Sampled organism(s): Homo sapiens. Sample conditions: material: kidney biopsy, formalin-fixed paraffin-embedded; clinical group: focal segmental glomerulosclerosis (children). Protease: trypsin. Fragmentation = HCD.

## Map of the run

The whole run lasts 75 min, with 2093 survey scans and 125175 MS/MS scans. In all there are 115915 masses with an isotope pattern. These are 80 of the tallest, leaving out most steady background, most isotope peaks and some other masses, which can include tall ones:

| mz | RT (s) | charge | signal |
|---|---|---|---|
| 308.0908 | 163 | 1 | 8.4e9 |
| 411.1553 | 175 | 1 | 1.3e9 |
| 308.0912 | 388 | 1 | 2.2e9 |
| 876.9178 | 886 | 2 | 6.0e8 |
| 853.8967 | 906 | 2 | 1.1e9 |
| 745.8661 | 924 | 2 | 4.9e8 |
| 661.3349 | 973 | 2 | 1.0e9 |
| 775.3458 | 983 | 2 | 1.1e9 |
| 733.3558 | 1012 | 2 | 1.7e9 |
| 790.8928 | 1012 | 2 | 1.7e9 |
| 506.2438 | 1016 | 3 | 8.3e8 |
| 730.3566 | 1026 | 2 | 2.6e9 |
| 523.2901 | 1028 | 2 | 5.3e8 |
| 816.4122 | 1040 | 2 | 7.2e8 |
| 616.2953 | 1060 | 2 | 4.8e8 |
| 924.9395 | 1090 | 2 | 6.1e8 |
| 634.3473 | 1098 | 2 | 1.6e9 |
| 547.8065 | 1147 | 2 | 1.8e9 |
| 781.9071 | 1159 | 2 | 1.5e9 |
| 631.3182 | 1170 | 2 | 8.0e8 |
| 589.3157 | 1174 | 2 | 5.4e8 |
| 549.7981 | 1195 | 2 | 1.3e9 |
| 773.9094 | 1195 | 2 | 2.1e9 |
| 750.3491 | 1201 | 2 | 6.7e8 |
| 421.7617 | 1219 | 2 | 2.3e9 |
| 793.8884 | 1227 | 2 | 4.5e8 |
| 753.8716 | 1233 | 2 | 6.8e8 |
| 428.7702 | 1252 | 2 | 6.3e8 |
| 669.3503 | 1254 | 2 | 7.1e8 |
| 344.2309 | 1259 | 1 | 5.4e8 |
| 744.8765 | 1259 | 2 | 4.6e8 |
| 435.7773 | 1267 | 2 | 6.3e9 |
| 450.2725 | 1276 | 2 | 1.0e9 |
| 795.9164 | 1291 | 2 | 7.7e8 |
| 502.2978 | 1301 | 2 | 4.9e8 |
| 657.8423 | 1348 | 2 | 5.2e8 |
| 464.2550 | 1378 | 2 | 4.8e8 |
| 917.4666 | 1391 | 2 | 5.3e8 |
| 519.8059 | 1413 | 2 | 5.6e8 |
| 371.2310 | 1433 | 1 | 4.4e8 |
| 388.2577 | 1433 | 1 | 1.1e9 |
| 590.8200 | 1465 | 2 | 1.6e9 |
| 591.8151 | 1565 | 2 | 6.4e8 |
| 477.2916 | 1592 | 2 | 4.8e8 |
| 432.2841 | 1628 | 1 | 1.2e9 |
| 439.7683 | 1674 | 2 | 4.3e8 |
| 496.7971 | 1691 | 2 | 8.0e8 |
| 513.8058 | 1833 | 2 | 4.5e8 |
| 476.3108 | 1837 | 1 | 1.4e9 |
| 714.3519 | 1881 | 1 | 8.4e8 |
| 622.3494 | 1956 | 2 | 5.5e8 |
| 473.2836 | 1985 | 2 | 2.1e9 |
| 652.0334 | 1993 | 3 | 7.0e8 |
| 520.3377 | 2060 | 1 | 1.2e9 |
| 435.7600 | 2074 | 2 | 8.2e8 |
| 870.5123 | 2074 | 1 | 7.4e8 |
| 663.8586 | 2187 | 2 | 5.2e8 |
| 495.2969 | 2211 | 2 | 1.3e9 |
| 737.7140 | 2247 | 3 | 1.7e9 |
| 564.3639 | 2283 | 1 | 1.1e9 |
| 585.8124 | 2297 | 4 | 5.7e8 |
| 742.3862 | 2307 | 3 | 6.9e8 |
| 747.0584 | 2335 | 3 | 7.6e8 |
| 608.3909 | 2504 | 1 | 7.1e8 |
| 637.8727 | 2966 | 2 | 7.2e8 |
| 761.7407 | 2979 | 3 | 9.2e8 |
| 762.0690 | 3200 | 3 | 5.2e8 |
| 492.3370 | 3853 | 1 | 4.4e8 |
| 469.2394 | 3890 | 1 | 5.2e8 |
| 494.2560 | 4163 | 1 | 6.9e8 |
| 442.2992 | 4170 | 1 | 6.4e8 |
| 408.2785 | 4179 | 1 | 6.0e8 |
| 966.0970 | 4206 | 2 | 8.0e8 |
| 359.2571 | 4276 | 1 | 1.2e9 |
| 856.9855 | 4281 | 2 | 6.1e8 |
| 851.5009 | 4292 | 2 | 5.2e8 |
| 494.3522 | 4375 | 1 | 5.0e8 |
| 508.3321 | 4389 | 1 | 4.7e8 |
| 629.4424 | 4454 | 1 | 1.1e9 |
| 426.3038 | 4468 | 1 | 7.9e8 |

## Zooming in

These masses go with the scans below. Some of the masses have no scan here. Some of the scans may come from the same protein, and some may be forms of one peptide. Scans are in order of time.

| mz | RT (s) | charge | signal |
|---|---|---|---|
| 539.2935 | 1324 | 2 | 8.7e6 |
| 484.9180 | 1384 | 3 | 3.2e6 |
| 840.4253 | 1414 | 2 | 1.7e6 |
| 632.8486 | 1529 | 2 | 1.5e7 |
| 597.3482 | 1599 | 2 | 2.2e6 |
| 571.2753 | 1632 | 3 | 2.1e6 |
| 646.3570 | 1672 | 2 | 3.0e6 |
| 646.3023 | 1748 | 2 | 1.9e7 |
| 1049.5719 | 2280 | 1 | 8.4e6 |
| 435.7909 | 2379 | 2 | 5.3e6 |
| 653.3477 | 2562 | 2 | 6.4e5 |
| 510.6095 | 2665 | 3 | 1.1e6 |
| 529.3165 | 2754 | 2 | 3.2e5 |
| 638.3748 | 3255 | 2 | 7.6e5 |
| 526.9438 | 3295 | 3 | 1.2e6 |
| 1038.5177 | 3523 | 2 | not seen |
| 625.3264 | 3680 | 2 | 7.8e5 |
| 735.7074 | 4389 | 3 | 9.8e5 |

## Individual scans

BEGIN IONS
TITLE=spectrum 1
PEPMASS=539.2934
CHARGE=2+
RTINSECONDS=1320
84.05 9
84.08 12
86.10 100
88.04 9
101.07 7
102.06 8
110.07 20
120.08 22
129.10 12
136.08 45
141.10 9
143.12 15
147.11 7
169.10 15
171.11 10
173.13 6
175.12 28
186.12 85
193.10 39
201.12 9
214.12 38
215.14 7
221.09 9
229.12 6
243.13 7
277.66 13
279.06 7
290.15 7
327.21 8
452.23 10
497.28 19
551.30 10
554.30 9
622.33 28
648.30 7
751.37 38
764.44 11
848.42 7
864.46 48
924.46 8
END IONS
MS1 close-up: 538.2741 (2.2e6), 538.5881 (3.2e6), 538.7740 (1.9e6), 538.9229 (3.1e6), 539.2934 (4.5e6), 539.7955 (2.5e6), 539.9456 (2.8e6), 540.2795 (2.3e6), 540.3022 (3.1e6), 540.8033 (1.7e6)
Peak identities:
175.12: y1 +R
452.23: y3 +YN
551.30: y4 +V
622.33: y5 +A
751.37: y6 +E
864.46: y7 +I
214.12: b2 +NV
327.21: b3 +I
186.12: a2
143.12: internal AV-CO
171.11: internal AV
243.13: internal IE
84.05: imm E-H2O
86.10: imm L/I
102.06: imm E
136.08: imm Y
Candidate peptides:
* NVIEAVYNR - very strong, 99%
From: Protein phosphatase 1A (PPM1A, P35813)

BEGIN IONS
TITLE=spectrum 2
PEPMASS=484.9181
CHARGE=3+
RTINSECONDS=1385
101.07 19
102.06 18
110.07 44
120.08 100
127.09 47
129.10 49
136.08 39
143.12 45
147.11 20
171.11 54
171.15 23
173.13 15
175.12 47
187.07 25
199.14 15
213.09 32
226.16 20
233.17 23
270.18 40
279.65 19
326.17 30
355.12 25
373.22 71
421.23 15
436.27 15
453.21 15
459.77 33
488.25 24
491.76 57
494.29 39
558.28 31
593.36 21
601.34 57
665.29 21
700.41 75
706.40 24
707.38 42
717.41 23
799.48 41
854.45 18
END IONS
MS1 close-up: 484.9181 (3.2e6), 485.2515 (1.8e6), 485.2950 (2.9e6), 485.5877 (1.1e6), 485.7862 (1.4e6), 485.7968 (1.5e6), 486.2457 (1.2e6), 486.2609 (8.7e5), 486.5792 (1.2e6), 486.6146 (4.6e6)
Peak identities:
175.12: y1 +R
421.23: y3 +VM(ox)
558.28: y4 +H
279.65: y4++
491.76: y8++
494.29: y4-CH4SO
593.36: y5-CH4SO
459.77: y8-CH4SO++
453.21: b5-H2O
665.29: b7-H2O
101.07: a1
326.17: internal PDL
102.06: imm E
110.07: imm H
Candidate peptides:
* QGEGVPDLVHVM(ox)R - strong, 90%
From: Protein phosphatase 1A (PPM1A, P35813)

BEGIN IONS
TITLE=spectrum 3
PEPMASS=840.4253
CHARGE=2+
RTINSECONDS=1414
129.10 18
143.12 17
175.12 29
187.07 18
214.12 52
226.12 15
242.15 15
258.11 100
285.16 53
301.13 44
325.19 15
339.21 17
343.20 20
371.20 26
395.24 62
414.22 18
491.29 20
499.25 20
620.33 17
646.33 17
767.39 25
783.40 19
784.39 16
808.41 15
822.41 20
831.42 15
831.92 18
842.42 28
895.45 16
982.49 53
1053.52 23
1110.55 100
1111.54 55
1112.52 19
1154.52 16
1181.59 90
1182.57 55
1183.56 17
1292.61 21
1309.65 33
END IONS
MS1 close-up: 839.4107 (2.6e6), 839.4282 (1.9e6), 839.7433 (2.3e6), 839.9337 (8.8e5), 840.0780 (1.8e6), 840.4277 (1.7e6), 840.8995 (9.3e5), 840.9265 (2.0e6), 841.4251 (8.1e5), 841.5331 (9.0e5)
Peak identities:
491.29: y5
620.33: y6 +E
767.39: y7 +F
895.45: y8 +Q
982.49: y9 +S
1053.52: y10 +A
1110.55: y11 +G
1181.59: y12 +A
1309.65: y13 +Q
187.07: b2 +AD
258.11: b3 +A
371.20: b4 +L
499.25: b5 +Q
143.12: y1-H2O
1292.61: y13-NH3
646.33: y13-H2O++
831.42: precursor-H2O++
242.15: internal LQ
831.92: precursor-H2O++ iso1
Candidate peptides:
* ADALQAGASQFETSAAK(me) - moderate, 65%
* ADALQAGASQFE(me)TSAAK - very weak, 5%
The peaks do not settle the modification site.
From: Vesicle-associated membrane protein 2 (VAMP2, P63027) (or a close relative), if the peptide is right

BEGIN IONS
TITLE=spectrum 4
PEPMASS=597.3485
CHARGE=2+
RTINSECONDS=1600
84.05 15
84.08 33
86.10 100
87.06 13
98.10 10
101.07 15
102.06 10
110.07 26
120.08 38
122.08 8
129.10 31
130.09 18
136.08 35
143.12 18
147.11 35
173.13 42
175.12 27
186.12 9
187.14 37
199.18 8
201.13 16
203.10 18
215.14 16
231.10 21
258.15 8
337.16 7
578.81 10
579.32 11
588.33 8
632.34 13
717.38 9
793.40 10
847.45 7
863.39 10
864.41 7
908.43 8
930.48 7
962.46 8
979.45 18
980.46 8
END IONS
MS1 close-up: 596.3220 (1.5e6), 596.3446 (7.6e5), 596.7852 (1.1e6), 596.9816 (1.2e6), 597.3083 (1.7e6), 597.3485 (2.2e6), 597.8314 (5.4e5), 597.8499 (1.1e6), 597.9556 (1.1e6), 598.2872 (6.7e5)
Peak identities: none
Candidate peptides: unassigned

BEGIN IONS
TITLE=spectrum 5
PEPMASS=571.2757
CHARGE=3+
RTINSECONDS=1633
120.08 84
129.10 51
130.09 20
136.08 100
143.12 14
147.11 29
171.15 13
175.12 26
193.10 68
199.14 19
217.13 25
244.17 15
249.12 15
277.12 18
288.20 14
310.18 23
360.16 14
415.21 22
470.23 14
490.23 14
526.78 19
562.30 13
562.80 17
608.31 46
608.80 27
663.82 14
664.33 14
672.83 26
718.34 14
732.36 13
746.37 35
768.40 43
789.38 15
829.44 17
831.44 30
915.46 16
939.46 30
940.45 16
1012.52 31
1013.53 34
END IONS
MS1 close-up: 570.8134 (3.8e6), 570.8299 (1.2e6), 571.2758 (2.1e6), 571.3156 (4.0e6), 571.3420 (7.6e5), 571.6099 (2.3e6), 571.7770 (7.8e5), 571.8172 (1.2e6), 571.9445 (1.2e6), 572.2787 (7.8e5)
Peak identities:
175.12: y1 +R
939.46: y7
470.23: y7++
526.78: y8++ +I
608.31: y9++ +Y
672.83: y10++ +E
746.37: y11++ +F
664.33: y5-NH3
663.82: y10-H2O++
193.10: a2
120.08: imm F
136.08: imm Y
Candidate peptides:
* GYFEYIEENK(me)YSR - weak, 50%
* GYFEYIE(me)ENKYSR - very weak, 20%
* GYFEYIEE(me)NKYSR - very weak, 20%
The peaks do not settle the modification site.
From: Heterogeneous nuclear ribonucleoprotein U (HNRNPU, Q00839)

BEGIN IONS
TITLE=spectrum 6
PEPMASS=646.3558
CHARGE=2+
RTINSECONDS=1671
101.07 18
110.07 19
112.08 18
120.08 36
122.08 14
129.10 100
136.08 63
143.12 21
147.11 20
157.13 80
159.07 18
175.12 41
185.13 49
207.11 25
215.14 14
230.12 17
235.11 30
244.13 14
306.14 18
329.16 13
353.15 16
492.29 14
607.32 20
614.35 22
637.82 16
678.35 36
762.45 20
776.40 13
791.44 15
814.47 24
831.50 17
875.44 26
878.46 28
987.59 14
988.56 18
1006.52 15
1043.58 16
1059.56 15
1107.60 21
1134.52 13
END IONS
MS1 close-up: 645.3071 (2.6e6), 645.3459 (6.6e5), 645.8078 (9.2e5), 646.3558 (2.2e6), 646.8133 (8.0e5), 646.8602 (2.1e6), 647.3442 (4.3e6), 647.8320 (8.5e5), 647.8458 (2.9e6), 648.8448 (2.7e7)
Peak identities: none
Candidate peptides: no confident match

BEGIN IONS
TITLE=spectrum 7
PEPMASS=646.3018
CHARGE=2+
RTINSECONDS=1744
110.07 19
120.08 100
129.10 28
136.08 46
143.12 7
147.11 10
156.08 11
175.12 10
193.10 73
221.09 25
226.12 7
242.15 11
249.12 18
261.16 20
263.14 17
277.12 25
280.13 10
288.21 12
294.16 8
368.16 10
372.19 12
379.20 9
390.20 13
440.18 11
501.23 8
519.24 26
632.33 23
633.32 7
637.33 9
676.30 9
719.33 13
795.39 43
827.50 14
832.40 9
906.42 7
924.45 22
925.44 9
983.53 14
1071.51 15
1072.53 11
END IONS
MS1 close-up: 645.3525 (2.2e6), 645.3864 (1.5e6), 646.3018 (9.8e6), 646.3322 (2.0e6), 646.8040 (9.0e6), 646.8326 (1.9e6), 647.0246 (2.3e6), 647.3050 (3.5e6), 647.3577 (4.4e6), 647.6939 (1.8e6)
Peak identities:
147.11: y1 +K
261.16: y2 +N
390.20: y3 +E
519.24: y4 +E
632.33: y5 +I
795.39: y6 +Y
924.45: y7 +E
1071.51: y8 +F
221.09: b2 +GY
368.16: b3 +F
129.10: y1-H2O
372.19: y3-H2O
501.23: y4-H2O
906.42: y7-H2O
193.10: a2
440.18: internal YFE
120.08: imm F
136.08: imm Y
Candidate peptides:
* GYFEYIEENK - very strong, 99%
From: Heterogeneous nuclear ribonucleoprotein U (HNRNPU, Q00839)

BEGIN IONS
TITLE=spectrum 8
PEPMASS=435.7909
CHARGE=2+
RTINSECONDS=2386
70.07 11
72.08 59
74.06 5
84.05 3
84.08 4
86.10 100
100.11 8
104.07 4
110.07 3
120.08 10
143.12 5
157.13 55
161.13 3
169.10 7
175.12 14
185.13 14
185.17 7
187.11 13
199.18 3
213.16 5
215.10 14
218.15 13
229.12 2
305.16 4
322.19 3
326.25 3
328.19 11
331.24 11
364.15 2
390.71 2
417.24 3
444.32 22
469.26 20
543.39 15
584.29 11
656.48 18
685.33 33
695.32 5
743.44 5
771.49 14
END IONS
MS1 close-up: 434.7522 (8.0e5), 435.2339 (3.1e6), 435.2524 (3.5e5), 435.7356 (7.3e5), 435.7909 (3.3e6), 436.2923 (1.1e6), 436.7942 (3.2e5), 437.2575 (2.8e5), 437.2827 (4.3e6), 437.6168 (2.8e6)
Peak identities: none
Candidate peptides: none found

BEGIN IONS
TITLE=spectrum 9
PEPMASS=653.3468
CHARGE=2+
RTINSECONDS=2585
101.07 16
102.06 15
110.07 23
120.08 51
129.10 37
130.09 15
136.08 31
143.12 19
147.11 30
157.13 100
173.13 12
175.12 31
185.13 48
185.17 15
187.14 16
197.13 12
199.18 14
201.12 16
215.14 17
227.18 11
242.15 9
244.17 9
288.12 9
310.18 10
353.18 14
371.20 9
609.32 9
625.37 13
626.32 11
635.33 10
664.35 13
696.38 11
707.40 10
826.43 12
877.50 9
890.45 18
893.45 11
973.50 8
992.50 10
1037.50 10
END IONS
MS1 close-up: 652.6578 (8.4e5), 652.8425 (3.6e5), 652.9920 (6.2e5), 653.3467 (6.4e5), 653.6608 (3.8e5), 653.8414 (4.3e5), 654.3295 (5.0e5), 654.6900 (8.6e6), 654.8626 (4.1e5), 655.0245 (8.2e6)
Peak identities:
147.11: y1 +K
992.50: y10
371.20: b4
129.10: y1-H2O
130.09: y1-NH3
201.12: y2-NH3
353.18: b4-H2O
185.13: a2
Candidate peptides:
* (fo)-AITGASLADIM(ox)AK - very weak, 25%
* AIT(fo)GASLADIM(ox)AK - very weak, 10%
The peaks do not settle the modification site.
From: Large ribosomal subunit protein eL24 (RPL24, P83731), if the peptide is right

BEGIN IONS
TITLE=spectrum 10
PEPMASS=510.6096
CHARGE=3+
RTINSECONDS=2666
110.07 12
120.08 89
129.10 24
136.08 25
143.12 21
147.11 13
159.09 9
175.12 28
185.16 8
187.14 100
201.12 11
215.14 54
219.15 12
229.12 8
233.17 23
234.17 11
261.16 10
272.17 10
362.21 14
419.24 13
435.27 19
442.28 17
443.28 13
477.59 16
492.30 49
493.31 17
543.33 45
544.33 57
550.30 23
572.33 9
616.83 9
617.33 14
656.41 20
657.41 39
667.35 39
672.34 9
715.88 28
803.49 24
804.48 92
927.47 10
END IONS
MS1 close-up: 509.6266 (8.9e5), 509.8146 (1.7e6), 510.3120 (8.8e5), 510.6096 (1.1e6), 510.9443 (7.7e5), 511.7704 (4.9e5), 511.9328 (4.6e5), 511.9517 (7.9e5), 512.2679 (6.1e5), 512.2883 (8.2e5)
Peak identities:
175.12: y1 +R
435.27: y3 +LF
550.30: y4 +D
927.47: y7 +DYV
616.83: y9++ +YK(me)
667.35: y10++ +T
715.88: y11++ +P
477.59: y11+++
120.08: imm F
136.08: imm Y
617.33: y9++ iso1
Candidate peptides:
* VPTYK(me)DYVDLFR - strong, 85%
From: DNA-dependent protein kinase catalytic subunit (PRKDC, P78527)

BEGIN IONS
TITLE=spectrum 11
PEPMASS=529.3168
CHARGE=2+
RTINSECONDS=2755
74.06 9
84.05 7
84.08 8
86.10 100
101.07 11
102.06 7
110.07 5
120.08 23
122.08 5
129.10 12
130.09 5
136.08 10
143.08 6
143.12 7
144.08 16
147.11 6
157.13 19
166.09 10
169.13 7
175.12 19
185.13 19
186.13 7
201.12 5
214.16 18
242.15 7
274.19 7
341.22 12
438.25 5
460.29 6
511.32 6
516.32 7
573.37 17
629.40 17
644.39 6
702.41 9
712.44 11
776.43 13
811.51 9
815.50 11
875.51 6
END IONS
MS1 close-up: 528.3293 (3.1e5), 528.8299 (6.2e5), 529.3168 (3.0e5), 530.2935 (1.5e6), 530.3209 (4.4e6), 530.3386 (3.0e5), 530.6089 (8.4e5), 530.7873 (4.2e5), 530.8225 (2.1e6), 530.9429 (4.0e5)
Peak identities:
175.12: y1 +R
644.39: y5
143.08: b2 +AA
186.13: a3
86.10: imm L/I
Candidate peptides:
* AAASLAWVLR - moderate, 70%
From: Calmodulin-regulated spectrin-associated protein 3 (CAMSAP3, Q9P1Y5), if the peptide is right

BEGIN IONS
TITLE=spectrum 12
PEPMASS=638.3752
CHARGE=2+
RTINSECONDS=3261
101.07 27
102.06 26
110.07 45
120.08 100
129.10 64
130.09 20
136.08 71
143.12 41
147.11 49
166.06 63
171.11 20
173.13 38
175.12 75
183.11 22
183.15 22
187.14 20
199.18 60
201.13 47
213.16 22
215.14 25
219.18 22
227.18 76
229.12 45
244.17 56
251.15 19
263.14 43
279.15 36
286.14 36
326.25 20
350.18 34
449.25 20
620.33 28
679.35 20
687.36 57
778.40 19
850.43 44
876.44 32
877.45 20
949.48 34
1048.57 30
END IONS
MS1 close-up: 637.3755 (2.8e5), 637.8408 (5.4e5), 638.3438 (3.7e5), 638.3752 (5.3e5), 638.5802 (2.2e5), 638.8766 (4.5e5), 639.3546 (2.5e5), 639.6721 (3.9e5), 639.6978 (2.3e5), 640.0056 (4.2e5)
Peak identities:
175.12: y1 +R
687.36: y5
850.43: y6 +Y
949.48: y7 +V
1048.57: y8 +V
227.18: b2 +LL
326.25: b3 +V
199.18: a2
101.07: imm Q
136.08: imm Y
Candidate peptides:
* LLVVYPWTQR with an M+1 precursor - strong, 90%
From: Hemoglobin subunit beta (HBB, P68871) (or a close relative)

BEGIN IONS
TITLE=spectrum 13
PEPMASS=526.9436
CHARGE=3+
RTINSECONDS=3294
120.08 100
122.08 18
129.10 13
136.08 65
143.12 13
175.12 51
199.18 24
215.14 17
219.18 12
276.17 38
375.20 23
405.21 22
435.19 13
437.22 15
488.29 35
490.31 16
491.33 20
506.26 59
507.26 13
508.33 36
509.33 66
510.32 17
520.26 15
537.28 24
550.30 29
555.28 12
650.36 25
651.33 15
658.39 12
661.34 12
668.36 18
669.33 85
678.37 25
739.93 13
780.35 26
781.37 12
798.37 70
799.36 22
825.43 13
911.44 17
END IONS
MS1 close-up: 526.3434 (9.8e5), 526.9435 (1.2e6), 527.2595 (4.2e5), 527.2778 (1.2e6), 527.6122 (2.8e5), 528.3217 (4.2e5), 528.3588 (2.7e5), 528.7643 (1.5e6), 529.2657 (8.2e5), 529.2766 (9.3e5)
Peak identities:
175.12: y1 +R
276.17: y2 +T
405.21: y3 +E
506.26: y4 +T
669.33: y5 +Y
798.37: y6 +E
911.44: y7 +L
555.28: b6
668.36: b7 +L
780.35: y6-H2O
537.28: b6-H2O
650.36: b7-H2O
215.14: internal LT
136.08: imm Y
Candidate peptides:
* GPDALTLLEYTETR - very strong, 99%
From: CDK5 regulatory subunit-associated protein 3 (CDK5RAP3, Q96JB5)

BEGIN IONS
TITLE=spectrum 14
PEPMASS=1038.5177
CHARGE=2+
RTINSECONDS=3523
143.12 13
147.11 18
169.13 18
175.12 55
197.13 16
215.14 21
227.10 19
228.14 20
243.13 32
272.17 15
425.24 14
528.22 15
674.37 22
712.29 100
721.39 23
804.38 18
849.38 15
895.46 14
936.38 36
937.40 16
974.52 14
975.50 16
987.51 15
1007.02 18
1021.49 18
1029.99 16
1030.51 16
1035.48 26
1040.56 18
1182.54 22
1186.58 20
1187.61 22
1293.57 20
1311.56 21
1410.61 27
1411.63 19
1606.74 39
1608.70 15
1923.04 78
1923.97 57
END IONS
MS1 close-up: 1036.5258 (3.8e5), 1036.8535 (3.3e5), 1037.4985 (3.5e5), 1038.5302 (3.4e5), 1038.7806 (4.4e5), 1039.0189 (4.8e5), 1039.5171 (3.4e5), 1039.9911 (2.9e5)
Peak identities:
175.12: y1 +R
712.29: y6
936.38: y8 +SH
1182.54: y10 +FV
1311.56: y11 +E
1410.61: y12 +V
1606.74: y14 +PV
243.13: b2 +EL
1293.57: y11-H2O
215.14: a2
1029.99: precursor-NH3++
Candidate peptides:
* ELLNPVVEFVSHPSTTC(triox)R - very weak, 35%
From: DNA-dependent protein kinase catalytic subunit (PRKDC, P78527), if the peptide is right

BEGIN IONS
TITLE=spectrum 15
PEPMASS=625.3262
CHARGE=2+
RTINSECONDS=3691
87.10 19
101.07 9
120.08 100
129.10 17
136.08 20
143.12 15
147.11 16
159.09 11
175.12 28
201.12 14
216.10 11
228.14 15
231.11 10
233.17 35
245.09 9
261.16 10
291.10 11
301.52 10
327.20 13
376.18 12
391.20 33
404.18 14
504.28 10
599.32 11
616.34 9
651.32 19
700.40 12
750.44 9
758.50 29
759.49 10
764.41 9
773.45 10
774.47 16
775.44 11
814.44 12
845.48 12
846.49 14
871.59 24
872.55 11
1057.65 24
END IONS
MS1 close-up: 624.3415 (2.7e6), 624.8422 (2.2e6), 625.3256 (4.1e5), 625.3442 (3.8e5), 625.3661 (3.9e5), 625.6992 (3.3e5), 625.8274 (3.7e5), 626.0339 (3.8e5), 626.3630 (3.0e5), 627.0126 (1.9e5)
Peak identities:
147.11: y1 +K
391.20: y3 +PM(ox)
504.28: y4 +L
651.32: y5 +M(ox)
764.41: y6 +L
599.32: b5
129.10: y1-H2O
327.20: y3-CH4SO
700.40: y6-CH4SO
231.11: a2
101.07: imm Q
120.08: imm F
Candidate peptides:
* (pyro)-QFINLM(ox)LPM(ox)K - very strong, 99%
From: DNA-dependent protein kinase catalytic subunit (PRKDC, P78527)

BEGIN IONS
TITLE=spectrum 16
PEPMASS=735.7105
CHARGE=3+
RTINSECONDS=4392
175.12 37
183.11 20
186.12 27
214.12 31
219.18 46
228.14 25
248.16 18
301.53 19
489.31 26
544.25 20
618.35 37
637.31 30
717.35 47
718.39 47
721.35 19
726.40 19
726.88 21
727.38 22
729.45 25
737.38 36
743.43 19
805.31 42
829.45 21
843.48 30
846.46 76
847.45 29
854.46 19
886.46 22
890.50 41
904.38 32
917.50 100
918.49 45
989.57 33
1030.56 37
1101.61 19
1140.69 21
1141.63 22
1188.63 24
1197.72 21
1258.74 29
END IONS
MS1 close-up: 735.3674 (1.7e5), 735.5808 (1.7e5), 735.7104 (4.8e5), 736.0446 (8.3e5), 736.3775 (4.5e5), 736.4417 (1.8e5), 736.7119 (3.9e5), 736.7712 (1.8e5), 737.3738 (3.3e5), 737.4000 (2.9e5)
Peak identities: none
Candidate peptides: not identified

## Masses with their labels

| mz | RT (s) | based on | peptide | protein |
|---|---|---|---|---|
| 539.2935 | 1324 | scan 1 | NVIEAVYNR | PPM1A |
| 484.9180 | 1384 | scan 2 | QGEGVPDLVHVM(ox)R | PPM1A |
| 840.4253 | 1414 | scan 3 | ADALQAGASQFETSAAK(me) (uncertain) | VAMP2 (or a close relative), if the peptide is right |
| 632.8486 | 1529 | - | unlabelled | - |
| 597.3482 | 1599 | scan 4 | unlabelled | - |
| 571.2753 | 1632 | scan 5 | GYFEYIEENK(me)YSR (site uncertain) | HNRNPU |
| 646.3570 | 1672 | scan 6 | unlabelled | - |
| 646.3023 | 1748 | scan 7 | GYFEYIEENK | HNRNPU |
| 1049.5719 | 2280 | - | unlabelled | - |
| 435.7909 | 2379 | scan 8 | unlabelled | - |
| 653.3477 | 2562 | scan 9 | (fo)-AITGASLADIM(ox)AK (only a guess) | RPL24, if the peptide is right |
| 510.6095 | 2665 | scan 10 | VPTYK(me)DYVDLFR | PRKDC |
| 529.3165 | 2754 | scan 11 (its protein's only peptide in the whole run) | AAASLAWVLR (uncertain) | CAMSAP3, if the peptide is right (rests on one peptide) |
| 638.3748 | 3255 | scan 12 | LLVVYPWTQR with an M+1 precursor | HBB (or a close relative) |
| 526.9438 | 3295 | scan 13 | GPDALTLLEYTETR | CDK5RAP3 |
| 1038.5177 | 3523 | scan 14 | ELLNPVVEFVSHPSTTC(triox)R (only a guess) | PRKDC, if the peptide is right |
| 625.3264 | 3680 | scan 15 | (pyro)-QFINLM(ox)LPM(ox)K | PRKDC |
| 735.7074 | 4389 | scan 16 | unlabelled | - |

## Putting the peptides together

- Scans 1 and 2: 2 peptides of Protein phosphatase 1A (PPM1A, P35813). These scans cover residues 323-335 and 356-364 of its 382 residues.
- Scans 5 and 7: 2 peptides of Heterogeneous nuclear ribonucleoprotein U (HNRNPU, Q00839). These scans cover residues 256-268 of its 825 residues.
- Scans 10 and 15: 2 peptides of DNA-dependent protein kinase catalytic subunit (PRKDC, P78527). These scans cover residues 521-532 and 3966-3975 of its 4128 residues. Scan 14 may belong here too.